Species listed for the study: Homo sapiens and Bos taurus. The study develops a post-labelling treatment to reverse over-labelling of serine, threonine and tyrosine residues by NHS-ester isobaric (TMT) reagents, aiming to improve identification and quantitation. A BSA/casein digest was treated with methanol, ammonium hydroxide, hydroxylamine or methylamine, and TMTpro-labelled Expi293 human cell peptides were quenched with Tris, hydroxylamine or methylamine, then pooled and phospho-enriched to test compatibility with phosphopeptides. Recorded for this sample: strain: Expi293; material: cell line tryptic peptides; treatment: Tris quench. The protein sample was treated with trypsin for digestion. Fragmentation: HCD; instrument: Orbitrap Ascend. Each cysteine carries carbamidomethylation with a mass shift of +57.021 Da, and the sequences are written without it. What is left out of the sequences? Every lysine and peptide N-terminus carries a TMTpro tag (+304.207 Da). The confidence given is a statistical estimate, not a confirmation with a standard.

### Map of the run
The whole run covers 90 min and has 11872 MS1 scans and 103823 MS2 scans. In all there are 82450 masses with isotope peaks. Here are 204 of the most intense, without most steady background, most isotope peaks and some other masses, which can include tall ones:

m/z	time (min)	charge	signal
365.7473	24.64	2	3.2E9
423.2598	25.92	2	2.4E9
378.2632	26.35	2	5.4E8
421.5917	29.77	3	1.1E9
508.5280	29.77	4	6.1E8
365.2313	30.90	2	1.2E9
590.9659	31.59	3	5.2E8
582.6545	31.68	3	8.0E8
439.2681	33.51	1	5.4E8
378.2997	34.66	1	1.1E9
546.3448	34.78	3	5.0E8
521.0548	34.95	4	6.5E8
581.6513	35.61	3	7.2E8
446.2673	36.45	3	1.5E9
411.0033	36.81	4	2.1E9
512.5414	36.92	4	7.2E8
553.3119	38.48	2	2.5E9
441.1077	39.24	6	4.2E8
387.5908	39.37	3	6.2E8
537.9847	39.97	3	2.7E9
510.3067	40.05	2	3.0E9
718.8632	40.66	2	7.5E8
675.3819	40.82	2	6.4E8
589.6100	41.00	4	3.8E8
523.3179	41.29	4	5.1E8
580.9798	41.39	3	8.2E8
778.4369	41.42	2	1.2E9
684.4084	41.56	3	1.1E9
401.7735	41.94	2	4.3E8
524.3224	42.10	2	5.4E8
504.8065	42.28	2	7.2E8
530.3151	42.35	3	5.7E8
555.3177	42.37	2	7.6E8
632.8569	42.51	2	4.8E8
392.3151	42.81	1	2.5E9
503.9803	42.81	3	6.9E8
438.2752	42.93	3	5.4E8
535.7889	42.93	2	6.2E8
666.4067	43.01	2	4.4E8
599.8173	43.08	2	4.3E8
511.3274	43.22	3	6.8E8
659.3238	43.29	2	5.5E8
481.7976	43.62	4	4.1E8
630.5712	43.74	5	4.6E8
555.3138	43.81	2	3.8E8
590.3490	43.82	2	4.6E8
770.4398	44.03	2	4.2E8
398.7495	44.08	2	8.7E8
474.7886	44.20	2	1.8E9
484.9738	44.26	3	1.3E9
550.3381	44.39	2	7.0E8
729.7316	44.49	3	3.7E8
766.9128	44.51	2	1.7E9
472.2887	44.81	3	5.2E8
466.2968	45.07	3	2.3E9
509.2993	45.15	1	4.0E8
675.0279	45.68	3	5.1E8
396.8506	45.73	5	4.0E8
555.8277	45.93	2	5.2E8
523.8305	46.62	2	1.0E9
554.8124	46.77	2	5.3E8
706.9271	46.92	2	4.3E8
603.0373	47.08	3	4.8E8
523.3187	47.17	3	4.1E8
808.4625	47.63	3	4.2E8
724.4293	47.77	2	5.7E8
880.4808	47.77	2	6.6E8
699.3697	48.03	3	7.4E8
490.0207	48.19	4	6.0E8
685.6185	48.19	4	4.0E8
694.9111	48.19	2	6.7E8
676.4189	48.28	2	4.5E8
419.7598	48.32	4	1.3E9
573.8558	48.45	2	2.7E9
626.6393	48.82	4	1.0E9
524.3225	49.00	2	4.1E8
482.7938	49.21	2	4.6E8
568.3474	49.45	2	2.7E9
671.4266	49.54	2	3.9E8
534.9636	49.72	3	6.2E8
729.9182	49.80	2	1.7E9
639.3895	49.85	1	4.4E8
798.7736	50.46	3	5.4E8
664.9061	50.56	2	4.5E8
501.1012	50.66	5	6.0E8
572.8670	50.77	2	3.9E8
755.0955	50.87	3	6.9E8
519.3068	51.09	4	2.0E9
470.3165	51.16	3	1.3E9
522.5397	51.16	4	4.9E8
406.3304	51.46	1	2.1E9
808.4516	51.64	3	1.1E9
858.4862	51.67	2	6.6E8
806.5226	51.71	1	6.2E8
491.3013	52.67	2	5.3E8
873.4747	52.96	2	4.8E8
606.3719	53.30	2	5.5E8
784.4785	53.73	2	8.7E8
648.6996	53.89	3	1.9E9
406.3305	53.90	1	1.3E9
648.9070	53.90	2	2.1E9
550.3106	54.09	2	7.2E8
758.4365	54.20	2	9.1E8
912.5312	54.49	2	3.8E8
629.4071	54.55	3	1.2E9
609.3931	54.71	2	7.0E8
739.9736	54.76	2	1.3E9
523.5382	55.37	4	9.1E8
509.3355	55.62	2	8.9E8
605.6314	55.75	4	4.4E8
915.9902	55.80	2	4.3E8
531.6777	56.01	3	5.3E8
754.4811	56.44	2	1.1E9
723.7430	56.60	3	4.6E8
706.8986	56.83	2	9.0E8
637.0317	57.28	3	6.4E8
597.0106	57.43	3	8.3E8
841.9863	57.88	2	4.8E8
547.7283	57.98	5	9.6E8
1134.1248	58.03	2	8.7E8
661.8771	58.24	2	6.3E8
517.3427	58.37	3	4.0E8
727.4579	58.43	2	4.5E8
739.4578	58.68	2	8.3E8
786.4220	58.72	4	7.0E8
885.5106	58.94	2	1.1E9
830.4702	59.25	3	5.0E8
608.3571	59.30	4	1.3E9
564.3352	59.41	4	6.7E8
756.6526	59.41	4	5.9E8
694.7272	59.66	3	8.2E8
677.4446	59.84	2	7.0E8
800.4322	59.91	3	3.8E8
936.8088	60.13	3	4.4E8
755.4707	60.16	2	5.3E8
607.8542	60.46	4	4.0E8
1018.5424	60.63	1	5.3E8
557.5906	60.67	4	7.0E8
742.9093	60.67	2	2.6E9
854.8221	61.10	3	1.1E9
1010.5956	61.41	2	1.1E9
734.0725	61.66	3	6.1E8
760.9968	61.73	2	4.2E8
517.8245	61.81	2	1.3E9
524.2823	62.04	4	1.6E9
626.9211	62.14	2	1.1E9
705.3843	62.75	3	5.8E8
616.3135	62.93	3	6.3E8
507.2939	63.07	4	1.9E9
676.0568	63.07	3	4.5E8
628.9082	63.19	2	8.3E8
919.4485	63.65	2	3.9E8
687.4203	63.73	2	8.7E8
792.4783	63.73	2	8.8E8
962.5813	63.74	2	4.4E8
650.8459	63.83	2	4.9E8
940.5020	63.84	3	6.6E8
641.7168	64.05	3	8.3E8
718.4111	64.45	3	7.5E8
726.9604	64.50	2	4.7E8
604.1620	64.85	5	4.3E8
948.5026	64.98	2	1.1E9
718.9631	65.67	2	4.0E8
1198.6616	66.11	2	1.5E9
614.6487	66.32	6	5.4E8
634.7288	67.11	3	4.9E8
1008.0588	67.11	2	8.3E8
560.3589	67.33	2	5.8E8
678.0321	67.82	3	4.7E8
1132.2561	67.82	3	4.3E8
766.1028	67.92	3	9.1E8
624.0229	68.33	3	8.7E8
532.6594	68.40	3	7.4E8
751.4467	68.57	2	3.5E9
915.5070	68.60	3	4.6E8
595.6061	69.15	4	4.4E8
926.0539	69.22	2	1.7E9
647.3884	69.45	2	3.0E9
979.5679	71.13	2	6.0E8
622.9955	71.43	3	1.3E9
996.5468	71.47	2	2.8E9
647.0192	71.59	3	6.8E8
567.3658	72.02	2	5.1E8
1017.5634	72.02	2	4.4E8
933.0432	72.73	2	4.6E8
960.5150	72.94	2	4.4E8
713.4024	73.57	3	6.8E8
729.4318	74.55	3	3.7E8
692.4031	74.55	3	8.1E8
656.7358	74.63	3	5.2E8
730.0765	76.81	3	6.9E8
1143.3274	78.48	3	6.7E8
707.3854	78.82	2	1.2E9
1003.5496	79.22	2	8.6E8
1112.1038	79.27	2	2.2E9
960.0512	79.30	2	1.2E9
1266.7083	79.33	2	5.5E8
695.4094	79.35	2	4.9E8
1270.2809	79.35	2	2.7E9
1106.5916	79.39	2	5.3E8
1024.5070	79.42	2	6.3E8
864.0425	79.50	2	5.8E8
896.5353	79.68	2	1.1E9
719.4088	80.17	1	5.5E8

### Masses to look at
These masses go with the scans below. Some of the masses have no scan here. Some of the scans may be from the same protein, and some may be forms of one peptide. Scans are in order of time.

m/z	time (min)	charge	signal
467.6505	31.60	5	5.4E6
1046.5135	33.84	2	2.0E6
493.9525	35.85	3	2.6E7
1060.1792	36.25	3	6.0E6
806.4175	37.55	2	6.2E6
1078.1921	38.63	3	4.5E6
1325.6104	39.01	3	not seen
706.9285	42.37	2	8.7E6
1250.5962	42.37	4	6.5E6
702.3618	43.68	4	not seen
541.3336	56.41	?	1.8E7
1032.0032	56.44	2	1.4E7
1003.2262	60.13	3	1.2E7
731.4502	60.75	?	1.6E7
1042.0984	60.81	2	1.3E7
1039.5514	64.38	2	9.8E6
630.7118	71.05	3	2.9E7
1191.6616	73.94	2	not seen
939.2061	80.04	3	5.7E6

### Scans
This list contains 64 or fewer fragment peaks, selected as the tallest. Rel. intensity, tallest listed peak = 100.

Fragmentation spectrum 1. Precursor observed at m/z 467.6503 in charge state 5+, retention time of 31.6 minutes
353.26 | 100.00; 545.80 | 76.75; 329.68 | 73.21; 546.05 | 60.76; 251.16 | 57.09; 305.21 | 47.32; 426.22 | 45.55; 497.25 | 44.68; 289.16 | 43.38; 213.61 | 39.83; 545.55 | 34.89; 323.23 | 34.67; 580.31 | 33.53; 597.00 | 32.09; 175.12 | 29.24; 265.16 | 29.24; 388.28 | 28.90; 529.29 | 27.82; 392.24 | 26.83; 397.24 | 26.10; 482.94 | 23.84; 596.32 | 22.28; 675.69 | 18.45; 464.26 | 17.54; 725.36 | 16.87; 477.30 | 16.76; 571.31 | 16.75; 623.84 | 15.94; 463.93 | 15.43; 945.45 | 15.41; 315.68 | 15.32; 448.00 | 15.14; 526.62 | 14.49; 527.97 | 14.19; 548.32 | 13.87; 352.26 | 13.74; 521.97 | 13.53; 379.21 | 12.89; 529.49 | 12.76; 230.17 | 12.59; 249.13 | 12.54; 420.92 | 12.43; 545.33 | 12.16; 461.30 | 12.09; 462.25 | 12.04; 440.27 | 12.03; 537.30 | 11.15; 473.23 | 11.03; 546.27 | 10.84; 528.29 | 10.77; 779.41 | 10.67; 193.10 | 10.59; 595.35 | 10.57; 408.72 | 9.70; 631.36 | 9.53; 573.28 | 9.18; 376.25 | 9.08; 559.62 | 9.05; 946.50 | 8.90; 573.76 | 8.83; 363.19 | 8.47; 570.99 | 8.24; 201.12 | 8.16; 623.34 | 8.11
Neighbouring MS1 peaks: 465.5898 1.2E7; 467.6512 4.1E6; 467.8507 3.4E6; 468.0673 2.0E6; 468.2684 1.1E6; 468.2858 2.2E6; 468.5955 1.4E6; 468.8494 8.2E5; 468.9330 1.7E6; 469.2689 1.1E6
Candidates:
1) SHEVKAEGYEVAHGGR (confidence 99%)
Source protein: Serine/threonine-protein phosphatase 5 (PPP5C, P53041)
Ions assigned:
y1: 175.12
y4²⁺: 213.61
y5²⁺: 249.13
b2²⁺: 265.16
y3: 289.16
whole tag: 305.21
b3²⁺: 329.68
y7²⁺: 363.19
b4²⁺: 379.21
b1: 392.24
b5³⁺: 397.24
b6³⁺: 420.92
y4: 426.22
b7³⁺: 463.93
b7³⁺ M+1: 464.26
y9²⁺: 473.23
b8³⁺: 482.94
y5: 497.25
y12³⁺: 526.62
b2: 529.29
b9³⁺: 537.30
b10³⁺: 580.31
b5²⁺: 595.35
y6: 596.32
y7: 725.36
y9: 945.45
b12-NH3²⁺: 946.50

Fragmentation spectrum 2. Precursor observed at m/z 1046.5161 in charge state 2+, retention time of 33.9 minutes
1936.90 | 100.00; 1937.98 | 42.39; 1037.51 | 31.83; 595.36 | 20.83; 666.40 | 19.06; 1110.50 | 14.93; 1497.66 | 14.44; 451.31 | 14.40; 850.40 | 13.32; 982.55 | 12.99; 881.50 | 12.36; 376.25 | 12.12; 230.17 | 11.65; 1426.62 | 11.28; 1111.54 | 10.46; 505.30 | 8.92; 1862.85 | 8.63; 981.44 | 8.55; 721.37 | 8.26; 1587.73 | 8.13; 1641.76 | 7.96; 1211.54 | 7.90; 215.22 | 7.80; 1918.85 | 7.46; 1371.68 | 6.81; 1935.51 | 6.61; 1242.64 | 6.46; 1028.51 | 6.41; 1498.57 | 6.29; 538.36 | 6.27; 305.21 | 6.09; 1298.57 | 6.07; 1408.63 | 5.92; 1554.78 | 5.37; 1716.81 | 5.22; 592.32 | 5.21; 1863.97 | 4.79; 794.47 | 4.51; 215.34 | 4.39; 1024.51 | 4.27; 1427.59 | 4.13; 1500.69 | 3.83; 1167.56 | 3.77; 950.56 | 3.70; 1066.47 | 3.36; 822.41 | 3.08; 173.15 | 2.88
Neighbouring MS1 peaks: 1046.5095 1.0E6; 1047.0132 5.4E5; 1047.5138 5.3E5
Candidates:
1) AESEEMETSQAGSK (confidence 99%)
Source protein: Heat shock 70 kDa protein 4 (HSPA4, P34932)
Ions assigned:
whole tag: 305.21
b1: 376.25
y1: 451.31
b2: 505.30
y2: 538.36
b3: 592.32
y4: 666.40
b4: 721.37
y5: 794.47
b5: 850.40
y6: 881.50
b6: 981.44
y7: 982.55
precursor-H2O²⁺: 1037.51
b7: 1110.50
b8: 1211.54
y9: 1242.64
b9: 1298.57
y10: 1371.68
b10-H2O: 1408.63
b10: 1426.62
b11: 1497.66
y12: 1587.73
y13: 1716.81

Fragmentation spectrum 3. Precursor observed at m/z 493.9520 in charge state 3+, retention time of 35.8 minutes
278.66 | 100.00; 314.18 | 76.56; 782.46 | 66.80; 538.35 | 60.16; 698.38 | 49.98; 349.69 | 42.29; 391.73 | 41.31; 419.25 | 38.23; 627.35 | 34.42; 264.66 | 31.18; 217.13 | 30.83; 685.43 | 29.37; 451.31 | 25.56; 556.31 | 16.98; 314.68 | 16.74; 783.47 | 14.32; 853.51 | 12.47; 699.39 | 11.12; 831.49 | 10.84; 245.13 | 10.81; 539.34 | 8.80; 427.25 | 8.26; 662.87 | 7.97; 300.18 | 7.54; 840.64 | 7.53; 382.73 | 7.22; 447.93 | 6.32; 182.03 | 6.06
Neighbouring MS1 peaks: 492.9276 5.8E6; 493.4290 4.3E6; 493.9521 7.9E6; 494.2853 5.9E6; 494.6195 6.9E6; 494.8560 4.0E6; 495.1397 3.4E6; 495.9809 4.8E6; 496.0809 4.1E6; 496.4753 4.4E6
Candidates:
1) NHAAPFSK (confidence 99%)
Source protein: Heat shock 70 kDa protein 4 (HSPA4, P34932) (or a close relative)
Ions assigned:
b2²⁺: 278.66
b3²⁺: 314.18
b4²⁺: 349.69
y4-H2O²⁺: 382.73
y4²⁺: 391.73
b1: 419.25
y5²⁺: 427.25
y1: 451.31
y2: 538.35
b2: 556.31
b3: 627.35
b4: 698.38
y4: 782.46
y5: 853.51

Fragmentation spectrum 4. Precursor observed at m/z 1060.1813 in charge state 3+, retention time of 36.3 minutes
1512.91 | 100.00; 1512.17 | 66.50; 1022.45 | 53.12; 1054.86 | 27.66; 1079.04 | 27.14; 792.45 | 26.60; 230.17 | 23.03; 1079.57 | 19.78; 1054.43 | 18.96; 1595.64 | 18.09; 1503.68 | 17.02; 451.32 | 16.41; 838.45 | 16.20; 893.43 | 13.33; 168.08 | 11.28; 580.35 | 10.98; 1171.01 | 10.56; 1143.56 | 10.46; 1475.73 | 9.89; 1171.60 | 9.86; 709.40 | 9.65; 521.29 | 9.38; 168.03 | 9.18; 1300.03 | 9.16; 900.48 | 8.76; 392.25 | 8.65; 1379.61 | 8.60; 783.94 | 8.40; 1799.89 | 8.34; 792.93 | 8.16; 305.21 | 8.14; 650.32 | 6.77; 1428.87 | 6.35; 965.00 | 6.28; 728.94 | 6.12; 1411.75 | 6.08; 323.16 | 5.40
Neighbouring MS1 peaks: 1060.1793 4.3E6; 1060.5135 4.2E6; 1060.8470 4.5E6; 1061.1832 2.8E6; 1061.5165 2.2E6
Candidates:
1) SEENEEPMETDQNAKEEEK (confidence 99%)
Source protein: Heat shock 70 kDa protein 4 (HSPA4, P34932)
Ions assigned:
whole tag: 305.21
b1: 392.25
y1: 451.32
b2: 521.29
y2: 580.35
y3: 709.40
y8-NH3²⁺: 783.94
y8²⁺: 792.45
y4: 838.45
b5: 893.43
y10²⁺: 900.48
y11²⁺: 965.00
b6: 1022.45
y13²⁺: 1079.04
y14²⁺: 1143.56
b9: 1379.61
b11: 1595.64

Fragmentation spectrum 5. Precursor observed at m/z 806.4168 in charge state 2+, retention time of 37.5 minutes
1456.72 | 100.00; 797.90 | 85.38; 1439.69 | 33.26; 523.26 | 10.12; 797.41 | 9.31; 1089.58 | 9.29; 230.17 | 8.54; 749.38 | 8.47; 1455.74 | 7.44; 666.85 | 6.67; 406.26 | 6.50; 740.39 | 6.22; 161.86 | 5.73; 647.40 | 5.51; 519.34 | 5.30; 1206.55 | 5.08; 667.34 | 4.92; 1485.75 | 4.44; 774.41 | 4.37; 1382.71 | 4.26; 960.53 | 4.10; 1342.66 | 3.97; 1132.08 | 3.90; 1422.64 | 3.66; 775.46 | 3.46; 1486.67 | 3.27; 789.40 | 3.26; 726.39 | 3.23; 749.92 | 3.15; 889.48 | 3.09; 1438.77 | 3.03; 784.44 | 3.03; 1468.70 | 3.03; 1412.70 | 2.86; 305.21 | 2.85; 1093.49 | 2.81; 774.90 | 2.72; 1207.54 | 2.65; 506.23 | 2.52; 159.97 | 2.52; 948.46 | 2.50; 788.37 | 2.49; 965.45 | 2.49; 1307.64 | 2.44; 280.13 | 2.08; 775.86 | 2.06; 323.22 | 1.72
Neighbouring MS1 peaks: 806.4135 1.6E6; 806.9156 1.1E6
Candidates:
1) TLQQNAESRFN (confidence 99%)
Source protein: BAG family molecular chaperone regulator 2 (BAG2, O95816)
Ions assigned:
y2: 280.13
whole tag: 305.21
b1: 406.26
y4-NH3: 506.23
b2: 519.34
y4: 523.26
b3: 647.40
b10²⁺: 740.39
b4: 775.46
precursor-H2O²⁺: 797.41
precursor-NH3²⁺: 797.90
b6: 960.53
y8: 965.45
b7: 1089.58
y9: 1093.49

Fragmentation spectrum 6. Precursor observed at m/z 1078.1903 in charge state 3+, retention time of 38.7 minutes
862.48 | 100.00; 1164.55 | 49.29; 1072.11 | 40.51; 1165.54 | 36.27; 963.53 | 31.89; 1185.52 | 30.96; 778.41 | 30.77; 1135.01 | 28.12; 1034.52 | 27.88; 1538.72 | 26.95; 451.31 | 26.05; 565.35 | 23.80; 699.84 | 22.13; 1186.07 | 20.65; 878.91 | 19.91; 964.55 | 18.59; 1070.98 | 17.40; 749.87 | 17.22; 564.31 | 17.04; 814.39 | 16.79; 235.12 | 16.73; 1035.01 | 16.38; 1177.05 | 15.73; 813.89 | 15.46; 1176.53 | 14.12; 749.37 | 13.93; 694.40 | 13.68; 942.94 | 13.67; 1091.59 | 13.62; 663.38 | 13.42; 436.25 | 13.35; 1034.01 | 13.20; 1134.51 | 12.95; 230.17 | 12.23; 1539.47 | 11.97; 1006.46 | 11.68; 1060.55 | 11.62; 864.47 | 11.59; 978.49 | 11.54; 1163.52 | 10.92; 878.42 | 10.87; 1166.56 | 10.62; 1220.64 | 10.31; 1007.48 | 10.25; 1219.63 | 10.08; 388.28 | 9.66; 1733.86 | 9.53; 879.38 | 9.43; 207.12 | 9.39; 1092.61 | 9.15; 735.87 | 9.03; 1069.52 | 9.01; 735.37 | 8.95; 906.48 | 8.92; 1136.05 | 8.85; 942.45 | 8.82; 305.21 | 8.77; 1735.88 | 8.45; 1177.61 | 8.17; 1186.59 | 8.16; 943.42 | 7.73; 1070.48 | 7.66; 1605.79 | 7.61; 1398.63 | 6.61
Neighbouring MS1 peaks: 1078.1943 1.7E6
Candidates:
1) MQVDQEEPHVEEQQQ(deam)QTPAENK isolated at M+1 (confidence 45%)
2) MQVDQEEPHVEEQQQQTPAENK isolated at M+2 (confidence 40%)
The extra dalton could be deamidation or an isotope peak.
Source protein: Heat shock 70 kDa protein 4 (HSPA4, P34932)
Ions assigned (best match):
int PH-CO: 207.12
int PH: 235.12
whole tag: 305.21
b1: 436.25
y1: 451.31
b2: 564.31
y2: 565.35
b3: 663.38
y3: 694.40
b9²⁺: 699.84
b10²⁺: 749.37
b10²⁺ M+1: 749.87
b4: 778.41
b11²⁺: 813.89
b11²⁺ M+1: 814.39
y5: 862.48
b12²⁺: 878.42
b5: 906.48
b13²⁺: 942.45
b13²⁺ M+1: 942.94
y6: 963.53
b14²⁺: 1006.46
y15²⁺: 1034.52
b15²⁺: 1070.98
y7: 1091.59
b16²⁺: 1135.01
b7: 1164.55
b17-H2O²⁺: 1176.53
b17-NH3²⁺: 1177.05
b17²⁺: 1185.52
y8: 1220.64
b9: 1398.63
y11: 1605.79

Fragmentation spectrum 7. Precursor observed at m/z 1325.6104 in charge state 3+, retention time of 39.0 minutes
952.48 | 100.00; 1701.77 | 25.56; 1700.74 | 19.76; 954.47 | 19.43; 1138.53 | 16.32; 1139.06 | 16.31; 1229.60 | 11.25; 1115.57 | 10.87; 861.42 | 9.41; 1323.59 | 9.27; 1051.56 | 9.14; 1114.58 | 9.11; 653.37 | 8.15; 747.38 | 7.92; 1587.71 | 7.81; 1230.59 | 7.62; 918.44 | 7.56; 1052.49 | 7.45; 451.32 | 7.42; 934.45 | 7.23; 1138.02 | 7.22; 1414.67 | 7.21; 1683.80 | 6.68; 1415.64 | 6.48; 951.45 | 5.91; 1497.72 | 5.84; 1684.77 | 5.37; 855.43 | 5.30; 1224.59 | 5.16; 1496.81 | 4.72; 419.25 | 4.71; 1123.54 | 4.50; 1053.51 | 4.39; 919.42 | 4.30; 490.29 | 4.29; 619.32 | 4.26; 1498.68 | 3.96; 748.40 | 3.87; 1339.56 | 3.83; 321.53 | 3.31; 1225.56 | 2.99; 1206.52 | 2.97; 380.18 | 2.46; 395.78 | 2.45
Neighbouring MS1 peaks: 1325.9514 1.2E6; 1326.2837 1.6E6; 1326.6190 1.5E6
Candidates:
1) NAEQNGPVDGQGDNPGPQAAEQGTDTAVPSDSDK (confidence 90%)
Source protein: Heat shock 70 kDa protein 4 (HSPA4, P34932)
Ions assigned:
b1: 419.25
y1: 451.32
b2: 490.29
b3: 619.32
y3: 653.37
b4: 747.38
y5: 855.43
b5: 861.42
b6: 918.44
y6-H2O: 934.45
y6: 952.48
y7: 1051.56
y18-NH3²⁺: 1052.49
b8: 1114.58
y20²⁺: 1138.02
b9: 1229.60
b11: 1414.67
b14: 1700.74

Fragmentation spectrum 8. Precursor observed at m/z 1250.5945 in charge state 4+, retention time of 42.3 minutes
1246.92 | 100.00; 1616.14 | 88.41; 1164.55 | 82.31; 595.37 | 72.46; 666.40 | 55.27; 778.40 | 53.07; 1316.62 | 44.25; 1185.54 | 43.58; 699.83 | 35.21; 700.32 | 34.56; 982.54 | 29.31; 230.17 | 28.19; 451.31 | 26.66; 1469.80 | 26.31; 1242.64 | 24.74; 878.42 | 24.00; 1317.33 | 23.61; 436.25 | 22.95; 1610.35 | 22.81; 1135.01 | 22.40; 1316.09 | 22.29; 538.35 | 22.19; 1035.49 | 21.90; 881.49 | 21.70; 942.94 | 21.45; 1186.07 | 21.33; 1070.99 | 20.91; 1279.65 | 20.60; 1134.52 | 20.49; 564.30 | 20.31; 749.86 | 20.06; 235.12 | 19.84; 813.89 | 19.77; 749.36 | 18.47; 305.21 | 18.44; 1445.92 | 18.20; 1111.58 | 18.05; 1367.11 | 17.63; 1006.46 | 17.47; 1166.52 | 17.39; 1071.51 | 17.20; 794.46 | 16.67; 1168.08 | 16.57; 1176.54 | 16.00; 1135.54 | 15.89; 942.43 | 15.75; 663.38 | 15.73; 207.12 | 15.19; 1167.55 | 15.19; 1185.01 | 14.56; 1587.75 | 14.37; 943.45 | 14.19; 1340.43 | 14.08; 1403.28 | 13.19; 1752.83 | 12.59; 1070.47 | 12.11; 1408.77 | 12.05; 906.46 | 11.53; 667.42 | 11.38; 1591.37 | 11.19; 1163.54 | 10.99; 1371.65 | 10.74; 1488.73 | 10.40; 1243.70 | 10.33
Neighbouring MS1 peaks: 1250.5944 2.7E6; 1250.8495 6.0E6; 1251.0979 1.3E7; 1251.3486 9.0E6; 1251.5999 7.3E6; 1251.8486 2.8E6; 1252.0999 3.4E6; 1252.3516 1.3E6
Against scan 2, this peptide measures about 2907.33 Da heavier. Shared peaks include scan 2's y1, y4, y5, y6, y7, y9, y10 and y12.
Candidates:
1) MQVDQEEPHVEEQQQQTPAENKAESEEMETSQAGSK (confidence 99%)
Source protein: Heat shock 70 kDa protein 4 (HSPA4, P34932)
Ions assigned:
int PH-CO: 207.12
int PH: 235.12
whole tag: 305.21
b1: 436.25
y1: 451.31
y2: 538.35
b2: 564.30
y3: 595.37
b3: 663.38
y4: 666.40
b9²⁺: 699.83
b10²⁺: 749.36
b10²⁺ M+1: 749.86
b4: 778.40
y5: 794.46
b11²⁺: 813.89
b12²⁺: 878.42
y6: 881.49
b5: 906.46
b13²⁺: 942.43
b13²⁺ M+1: 942.94
y7: 982.54
b14²⁺: 1006.46
b6: 1035.49
b15²⁺: 1070.47
b22³⁺: 1071.51
y8: 1111.58
b16²⁺: 1134.52
b7: 1164.55
b17-NH3²⁺: 1176.54
y9: 1242.64
y28³⁺: 1246.92
y10: 1371.65
y12: 1587.75

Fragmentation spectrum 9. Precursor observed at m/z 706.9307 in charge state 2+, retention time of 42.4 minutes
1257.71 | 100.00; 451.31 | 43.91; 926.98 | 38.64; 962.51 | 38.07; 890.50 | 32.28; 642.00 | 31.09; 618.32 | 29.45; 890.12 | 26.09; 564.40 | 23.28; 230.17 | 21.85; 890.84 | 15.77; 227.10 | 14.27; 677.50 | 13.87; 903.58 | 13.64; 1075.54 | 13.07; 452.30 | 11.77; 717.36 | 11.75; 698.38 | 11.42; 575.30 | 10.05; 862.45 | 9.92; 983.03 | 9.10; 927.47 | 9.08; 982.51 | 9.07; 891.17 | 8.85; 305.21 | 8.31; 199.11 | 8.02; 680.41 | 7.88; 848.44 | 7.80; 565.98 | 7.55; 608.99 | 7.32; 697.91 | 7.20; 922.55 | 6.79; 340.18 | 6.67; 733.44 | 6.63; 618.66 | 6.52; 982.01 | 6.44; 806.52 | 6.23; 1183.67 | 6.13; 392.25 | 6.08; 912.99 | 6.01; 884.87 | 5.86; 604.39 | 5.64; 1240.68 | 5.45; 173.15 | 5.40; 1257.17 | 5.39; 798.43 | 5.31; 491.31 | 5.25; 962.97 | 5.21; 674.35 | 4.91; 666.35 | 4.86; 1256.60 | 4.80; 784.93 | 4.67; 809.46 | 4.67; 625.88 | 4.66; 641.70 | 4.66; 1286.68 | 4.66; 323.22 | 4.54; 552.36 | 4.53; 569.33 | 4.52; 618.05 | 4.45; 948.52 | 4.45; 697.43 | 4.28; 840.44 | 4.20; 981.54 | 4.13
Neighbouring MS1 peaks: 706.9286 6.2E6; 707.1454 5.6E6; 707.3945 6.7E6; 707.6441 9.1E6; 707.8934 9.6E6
Candidates:
1) SVLEQTK (confidence 90%)
Source protein: Heat shock 70 kDa protein 4 (HSPA4, P34932)
Ions assigned:
whole tag: 305.21
b1: 392.25
y1: 451.31
b2: 491.31
y2: 552.36
b3: 604.39
b4: 733.44
y4: 809.46
y5: 922.55

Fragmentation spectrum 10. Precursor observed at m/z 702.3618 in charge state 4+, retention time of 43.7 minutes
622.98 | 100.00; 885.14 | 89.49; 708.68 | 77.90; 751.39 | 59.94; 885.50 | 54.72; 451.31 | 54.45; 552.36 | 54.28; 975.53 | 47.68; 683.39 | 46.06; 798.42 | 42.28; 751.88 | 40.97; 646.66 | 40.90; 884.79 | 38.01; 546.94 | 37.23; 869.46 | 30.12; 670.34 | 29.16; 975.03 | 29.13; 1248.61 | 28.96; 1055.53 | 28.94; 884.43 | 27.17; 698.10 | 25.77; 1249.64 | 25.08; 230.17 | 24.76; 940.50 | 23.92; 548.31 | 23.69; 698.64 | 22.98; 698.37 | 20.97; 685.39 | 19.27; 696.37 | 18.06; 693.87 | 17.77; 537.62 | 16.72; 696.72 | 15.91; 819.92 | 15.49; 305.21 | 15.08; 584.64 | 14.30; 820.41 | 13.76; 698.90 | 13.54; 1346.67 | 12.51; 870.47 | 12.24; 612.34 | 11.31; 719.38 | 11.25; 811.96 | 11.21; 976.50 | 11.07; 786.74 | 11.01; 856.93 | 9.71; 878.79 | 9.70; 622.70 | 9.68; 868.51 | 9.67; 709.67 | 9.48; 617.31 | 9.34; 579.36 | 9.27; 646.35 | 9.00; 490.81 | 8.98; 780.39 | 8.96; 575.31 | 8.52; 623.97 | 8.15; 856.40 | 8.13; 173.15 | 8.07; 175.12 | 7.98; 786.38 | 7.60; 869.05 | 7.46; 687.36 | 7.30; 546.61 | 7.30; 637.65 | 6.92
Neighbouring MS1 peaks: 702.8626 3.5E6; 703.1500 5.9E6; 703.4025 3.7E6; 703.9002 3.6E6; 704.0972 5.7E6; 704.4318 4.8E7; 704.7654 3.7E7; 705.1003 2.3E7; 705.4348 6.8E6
Candidates:
1) NKEDQYDHLDAADMTK (confidence 99%)
Source protein: Heat shock 70 kDa protein 4 (HSPA4, P34932)
Ions assigned:
whole tag: 305.21
y1: 451.31
b3²⁺: 490.81
b8³⁺: 546.94
b4²⁺: 548.31
y2: 552.36
b9³⁺: 584.64
b5²⁺: 612.34
b10³⁺: 622.98
b11³⁺: 646.66
b12³⁺: 670.34
y3: 683.39
b6²⁺: 693.87
precursor-NH3⁴⁺: 698.10
b13³⁺: 708.68
b7²⁺: 751.39
y4: 798.42
b8²⁺: 819.92
y12²⁺: 856.40
y5: 869.46
y6: 940.50
y7: 1055.53

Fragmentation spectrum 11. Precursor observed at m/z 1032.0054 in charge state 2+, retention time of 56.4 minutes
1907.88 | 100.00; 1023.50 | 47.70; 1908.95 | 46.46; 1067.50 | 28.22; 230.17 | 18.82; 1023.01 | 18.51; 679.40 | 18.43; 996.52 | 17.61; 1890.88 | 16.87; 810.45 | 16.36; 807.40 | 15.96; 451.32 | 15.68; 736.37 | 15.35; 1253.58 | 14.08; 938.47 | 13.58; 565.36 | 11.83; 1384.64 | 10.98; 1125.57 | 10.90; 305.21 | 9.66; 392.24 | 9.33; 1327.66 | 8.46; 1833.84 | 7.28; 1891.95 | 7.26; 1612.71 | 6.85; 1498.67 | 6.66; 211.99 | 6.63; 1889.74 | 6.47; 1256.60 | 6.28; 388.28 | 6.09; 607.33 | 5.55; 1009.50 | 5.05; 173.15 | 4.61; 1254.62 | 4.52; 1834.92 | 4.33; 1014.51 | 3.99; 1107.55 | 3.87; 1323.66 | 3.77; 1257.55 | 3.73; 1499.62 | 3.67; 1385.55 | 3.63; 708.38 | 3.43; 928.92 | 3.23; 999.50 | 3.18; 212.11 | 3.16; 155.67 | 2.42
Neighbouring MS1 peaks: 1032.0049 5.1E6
Candidates:
1) STNEAMEWMNNK (confidence 99%)
Source protein: Heat shock 70 kDa protein 4 (HSPA4, P34932)
Ions assigned:
whole tag: 305.21
b1: 392.24
y1: 451.32
y2: 565.36
b3: 607.33
y3: 679.40
a4: 708.38
b4: 736.37
b5: 807.40
y4: 810.45
b6: 938.47
y5: 996.52
precursor-H2O²⁺: 1023.01
precursor-NH3²⁺: 1023.50
b7: 1067.50
y6-H2O: 1107.55
y6: 1125.57
b8: 1253.58
y7: 1256.60
y8: 1327.66
b9: 1384.64
b10: 1498.67
b11: 1612.71

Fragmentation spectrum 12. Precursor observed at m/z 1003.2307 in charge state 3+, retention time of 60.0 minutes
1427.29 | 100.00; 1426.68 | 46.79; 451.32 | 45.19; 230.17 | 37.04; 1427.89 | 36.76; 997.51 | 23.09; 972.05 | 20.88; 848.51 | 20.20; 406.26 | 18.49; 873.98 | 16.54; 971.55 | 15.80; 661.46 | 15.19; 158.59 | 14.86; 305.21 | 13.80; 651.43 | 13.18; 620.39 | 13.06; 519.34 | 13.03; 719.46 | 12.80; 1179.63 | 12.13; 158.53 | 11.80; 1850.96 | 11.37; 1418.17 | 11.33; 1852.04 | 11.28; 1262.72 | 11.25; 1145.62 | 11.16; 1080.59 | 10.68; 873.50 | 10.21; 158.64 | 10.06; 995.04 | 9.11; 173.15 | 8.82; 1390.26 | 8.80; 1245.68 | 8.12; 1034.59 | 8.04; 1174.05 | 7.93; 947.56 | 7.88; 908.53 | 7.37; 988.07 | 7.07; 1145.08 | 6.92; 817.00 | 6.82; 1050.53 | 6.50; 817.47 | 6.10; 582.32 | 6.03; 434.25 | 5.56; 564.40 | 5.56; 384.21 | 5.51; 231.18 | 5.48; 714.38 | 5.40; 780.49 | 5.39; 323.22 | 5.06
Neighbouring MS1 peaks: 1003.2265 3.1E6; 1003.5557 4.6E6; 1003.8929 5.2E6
Candidates:
1) TLTVEVSVETIRNPQQQESLK (confidence 99%)
Source protein: BAG family molecular chaperone regulator 2 (BAG2, O95816)
Ions assigned:
whole tag: 305.21
b1: 406.26
y1: 451.32
b2: 519.34
y2: 564.40
b3: 620.39
y3: 651.43
b4: 719.46
y4: 780.49
b5: 848.51
y12²⁺: 873.50
b13²⁺: 873.98
y5: 908.53
b6: 947.56
b7: 1034.59
y16²⁺: 1080.59
b9: 1262.72

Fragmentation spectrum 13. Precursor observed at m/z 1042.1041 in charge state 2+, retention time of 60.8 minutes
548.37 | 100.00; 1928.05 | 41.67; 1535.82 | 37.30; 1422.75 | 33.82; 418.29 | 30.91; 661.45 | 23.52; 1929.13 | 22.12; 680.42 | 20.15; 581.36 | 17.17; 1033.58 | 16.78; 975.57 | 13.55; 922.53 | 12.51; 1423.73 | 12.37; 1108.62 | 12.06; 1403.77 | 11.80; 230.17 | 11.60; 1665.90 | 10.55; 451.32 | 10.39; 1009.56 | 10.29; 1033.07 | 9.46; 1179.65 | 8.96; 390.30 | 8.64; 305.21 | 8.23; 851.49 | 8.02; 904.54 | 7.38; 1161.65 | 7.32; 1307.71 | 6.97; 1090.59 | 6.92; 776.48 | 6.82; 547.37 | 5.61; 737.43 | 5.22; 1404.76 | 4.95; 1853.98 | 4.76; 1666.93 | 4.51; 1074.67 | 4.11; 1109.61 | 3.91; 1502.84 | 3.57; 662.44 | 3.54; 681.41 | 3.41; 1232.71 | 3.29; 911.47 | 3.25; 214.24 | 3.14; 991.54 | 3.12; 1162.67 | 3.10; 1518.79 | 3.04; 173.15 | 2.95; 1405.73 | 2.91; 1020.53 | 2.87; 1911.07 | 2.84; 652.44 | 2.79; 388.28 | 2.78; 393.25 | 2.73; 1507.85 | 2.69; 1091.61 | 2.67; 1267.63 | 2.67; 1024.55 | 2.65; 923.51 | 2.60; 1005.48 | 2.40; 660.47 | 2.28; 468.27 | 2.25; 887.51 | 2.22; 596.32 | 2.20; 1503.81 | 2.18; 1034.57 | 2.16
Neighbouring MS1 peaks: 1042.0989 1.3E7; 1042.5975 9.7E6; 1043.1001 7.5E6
Candidates:
1) IYVGNASVAQDIPK (confidence 90%)
Source protein: Dual specificity protein phosphatase 3 (DUSP3, P51452)
Ions assigned:
whole tag: 305.21
a1: 390.30
b1: 418.29
y1: 451.32
y2: 548.37
b2: 581.36
a3: 652.44
y3: 661.45
b3: 680.42
y4: 776.48
b5: 851.49
y5-NH3: 887.51
y5: 904.54
b6: 922.53
y6: 975.57
b7-H2O: 991.54
b7: 1009.56
precursor-NH3²⁺: 1033.58
b8-H2O: 1090.59
b8-NH3: 1091.61
b8: 1108.62
b9-H2O: 1161.65
b9: 1179.65
y9: 1232.71
b10: 1307.71
y11: 1403.77
b11-H2O: 1404.76
b11-NH3: 1405.73
b11: 1422.75
y12: 1502.84
b12-NH3: 1518.79
b12: 1535.82
y13: 1665.90

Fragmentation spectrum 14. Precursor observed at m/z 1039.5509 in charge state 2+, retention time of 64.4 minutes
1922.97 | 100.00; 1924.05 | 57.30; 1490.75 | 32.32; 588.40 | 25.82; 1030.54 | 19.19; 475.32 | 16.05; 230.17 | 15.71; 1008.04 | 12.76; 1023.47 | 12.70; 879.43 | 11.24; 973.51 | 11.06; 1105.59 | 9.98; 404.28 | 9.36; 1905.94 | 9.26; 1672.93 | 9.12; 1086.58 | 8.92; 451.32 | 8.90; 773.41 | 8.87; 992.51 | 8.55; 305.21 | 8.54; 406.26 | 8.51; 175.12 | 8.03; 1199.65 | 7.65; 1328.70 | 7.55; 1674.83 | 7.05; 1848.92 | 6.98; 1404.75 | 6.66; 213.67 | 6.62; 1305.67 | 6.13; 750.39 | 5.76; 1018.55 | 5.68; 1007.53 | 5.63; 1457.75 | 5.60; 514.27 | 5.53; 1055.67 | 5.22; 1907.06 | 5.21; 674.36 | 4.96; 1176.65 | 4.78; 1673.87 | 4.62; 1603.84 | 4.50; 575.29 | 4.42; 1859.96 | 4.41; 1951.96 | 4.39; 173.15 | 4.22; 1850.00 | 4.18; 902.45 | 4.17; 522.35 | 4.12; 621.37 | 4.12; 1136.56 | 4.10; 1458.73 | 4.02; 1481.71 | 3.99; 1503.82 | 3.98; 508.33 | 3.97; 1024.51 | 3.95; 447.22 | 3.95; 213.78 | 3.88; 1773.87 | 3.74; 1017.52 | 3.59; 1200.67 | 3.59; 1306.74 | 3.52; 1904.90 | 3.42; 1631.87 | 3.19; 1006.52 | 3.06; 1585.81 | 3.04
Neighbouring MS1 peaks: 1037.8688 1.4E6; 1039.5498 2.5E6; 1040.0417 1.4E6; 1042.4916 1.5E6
Candidates:
1) TSQEELLAEVVQGQSR (confidence 99%)
Source protein: Zinc finger CCCH domain-containing protein 14 (ZC3H14, Q6PJT7)
Ions assigned:
y1: 175.12
whole tag: 305.21
b1: 406.26
y4: 447.22
y5: 575.29
y6: 674.36
b4: 750.39
y7: 773.41
b5: 879.43
y8: 902.45
y9: 973.51
b6: 992.51
precursor-H2O²⁺: 1030.54
y10: 1086.58
b7: 1105.59
b8: 1176.65
y11: 1199.65
b9: 1305.67
y12: 1328.70
b10: 1404.75
y13: 1457.75
b11: 1503.82
y14: 1585.81
b12: 1631.87

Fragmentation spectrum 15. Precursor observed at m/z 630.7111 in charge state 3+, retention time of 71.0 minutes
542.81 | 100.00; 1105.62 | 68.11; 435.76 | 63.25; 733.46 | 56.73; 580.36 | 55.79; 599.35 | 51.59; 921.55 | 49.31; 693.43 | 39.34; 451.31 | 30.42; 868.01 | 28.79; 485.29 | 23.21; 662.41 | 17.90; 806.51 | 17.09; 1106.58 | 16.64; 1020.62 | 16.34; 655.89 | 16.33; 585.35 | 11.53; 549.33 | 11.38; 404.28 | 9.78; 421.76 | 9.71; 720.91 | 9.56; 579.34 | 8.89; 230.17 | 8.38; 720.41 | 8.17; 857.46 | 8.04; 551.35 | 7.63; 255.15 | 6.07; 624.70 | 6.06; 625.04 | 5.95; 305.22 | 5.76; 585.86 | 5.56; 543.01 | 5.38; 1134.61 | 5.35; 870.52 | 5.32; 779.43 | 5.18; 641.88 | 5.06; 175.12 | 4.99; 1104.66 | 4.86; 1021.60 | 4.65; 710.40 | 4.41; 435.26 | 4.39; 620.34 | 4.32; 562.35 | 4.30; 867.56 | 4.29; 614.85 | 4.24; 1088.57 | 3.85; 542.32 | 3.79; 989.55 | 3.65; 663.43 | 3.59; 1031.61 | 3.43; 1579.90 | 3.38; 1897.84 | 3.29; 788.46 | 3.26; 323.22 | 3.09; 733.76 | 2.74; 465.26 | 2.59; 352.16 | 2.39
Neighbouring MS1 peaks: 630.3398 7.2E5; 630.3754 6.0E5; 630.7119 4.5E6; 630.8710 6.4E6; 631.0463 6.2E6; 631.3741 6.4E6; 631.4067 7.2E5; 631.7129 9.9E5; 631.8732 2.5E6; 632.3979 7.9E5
Candidates:
1) MLLAHVDLIEK (confidence 99%)
Source protein: DNA-directed RNA polymerases I, II, and III subunit RPABC5 (POLR2L, P62875)
Ions assigned:
b5²⁺: 435.76
y1: 451.31
b6²⁺: 485.29
b7²⁺: 542.81
b2: 549.33
y2-H2O: 562.35
y7²⁺: 579.34
y2: 580.36
b8²⁺: 599.35
y8²⁺: 614.85
precursor-H2O³⁺: 624.70
precursor-NH3³⁺: 625.04
b9²⁺: 655.89
b3: 662.41
y3: 693.43
b10²⁺: 720.41
b10²⁺ M+1: 720.91
b4: 733.46
y4: 806.51
b5: 870.52
y5: 921.55
y6: 1020.62

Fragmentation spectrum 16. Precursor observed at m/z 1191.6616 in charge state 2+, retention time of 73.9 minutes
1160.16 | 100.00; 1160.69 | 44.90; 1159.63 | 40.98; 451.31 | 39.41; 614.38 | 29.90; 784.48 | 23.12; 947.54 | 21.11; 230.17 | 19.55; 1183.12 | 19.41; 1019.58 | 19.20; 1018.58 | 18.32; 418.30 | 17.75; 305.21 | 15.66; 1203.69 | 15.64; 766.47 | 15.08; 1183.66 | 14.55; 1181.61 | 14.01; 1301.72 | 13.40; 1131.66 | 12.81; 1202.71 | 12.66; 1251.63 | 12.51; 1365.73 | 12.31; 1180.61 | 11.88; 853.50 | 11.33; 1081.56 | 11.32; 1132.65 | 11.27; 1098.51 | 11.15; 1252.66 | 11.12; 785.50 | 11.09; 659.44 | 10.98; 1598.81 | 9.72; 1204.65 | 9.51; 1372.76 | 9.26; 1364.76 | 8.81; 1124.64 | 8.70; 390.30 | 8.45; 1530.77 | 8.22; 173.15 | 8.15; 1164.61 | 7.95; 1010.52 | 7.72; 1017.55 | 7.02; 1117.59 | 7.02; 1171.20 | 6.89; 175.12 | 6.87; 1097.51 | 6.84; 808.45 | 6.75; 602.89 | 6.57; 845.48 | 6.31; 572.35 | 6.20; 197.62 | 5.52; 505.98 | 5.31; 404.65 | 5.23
Candidates:
1) LM(ox)NETTAVALAYGIYK (confidence 99%)
Source protein: Heat shock 70 kDa protein 4 (HSPA4, P34932) (or a close relative)
Ions assigned:
whole tag: 305.21
a1: 390.30
b1: 418.30
y1: 451.31
y2: 614.38
y4-H2O: 766.47
y4: 784.48
y5: 947.54
b6: 1010.52
b7-CH4SO: 1017.55
y6: 1018.58
y6 M+1: 1019.58
b7: 1081.56
y7: 1131.66
b8: 1180.61
b8 M+1: 1181.61
precursor-NH3²⁺: 1183.12
y8: 1202.71
b9: 1251.63
b10: 1364.76
b12: 1598.81

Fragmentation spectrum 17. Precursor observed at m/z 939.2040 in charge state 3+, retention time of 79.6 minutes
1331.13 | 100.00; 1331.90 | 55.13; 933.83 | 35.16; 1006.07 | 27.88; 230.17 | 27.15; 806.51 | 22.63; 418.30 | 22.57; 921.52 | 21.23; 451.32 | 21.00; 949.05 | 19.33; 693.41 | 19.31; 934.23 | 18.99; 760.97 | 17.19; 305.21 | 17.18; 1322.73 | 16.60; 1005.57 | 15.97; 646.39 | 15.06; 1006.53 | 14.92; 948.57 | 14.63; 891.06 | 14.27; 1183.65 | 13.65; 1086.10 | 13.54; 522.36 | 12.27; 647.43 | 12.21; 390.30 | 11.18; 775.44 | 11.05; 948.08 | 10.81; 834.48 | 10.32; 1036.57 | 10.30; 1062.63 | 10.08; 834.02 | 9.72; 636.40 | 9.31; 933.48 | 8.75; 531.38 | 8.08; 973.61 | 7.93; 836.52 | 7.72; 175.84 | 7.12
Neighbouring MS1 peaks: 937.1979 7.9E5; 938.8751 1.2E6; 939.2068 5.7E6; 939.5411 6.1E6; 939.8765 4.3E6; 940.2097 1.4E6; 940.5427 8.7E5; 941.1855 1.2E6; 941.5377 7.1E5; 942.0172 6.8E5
Candidates:
1) IIDEVVNKFLDDLGNAK (confidence 99%)
Source protein: BAG family molecular chaperone regulator 2 (BAG2, O95816)
Ions assigned:
whole tag: 305.21
a1: 390.30
b1: 418.30
y1: 451.32
y2: 522.36
b2: 531.38
y3: 636.40
y4: 693.41
b4: 775.44
y5: 806.51
b9²⁺: 834.02
y6: 921.52
b11²⁺: 948.08
b12²⁺: 1005.57
b12²⁺ M+1: 1006.07
y7: 1036.57

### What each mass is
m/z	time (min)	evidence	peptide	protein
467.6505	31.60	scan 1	SHEVKAEGYEVAHGGR	PPP5C
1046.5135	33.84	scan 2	AESEEMETSQAGSK	HSPA4
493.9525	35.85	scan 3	NHAAPFSK	HSPA4 (or a close relative)
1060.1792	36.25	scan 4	SEENEEPMETDQNAKEEEK	HSPA4
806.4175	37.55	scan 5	TLQQNAESRFN	BAG2
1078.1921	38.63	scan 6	MQVDQEEPHVEEQQQ(deam)QTPAENK isolated at M+1 (uncertain)	HSPA4
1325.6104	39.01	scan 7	NAEQNGPVDGQGDNPGPQAAEQGTDTAVPSDSDK	HSPA4
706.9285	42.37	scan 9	SVLEQTK	HSPA4
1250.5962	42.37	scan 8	MQVDQEEPHVEEQQQQTPAENKAESEEMETSQAGSK	HSPA4
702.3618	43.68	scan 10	NKEDQYDHLDAADMTK	HSPA4
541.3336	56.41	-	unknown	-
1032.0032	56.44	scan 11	STNEAMEWMNNK	HSPA4
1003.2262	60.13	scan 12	TLTVEVSVETIRNPQQQESLK	BAG2
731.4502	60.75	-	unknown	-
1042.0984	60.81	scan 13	IYVGNASVAQDIPK	DUSP3
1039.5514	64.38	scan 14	TSQEELLAEVVQGQSR	ZC3H14
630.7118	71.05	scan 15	MLLAHVDLIEK	POLR2L
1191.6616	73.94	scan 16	LM(ox)NETTAVALAYGIYK	HSPA4 (or a close relative)
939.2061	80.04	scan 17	IIDEVVNKFLDDLGNAK	BAG2

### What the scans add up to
- Scans 2, 3, 4, 6, 7, 8, 9, 10, 11 and 16: 10 peptides of Heat shock 70 kDa protein 4 (HSPA4, P34932). These scans cover residues 170-185, 323-329, 423-430, 503-557, 718-733, 737-748 and 799-832 of its 840 residues. 2 of the peptides could also come from a close relative.
- Scans 5, 12 and 17: 3 peptides of BAG family molecular chaperone regulator 2 (BAG2, O95816). These scans cover residues 91-111, 116-132 and 201-211 of its 211 residues.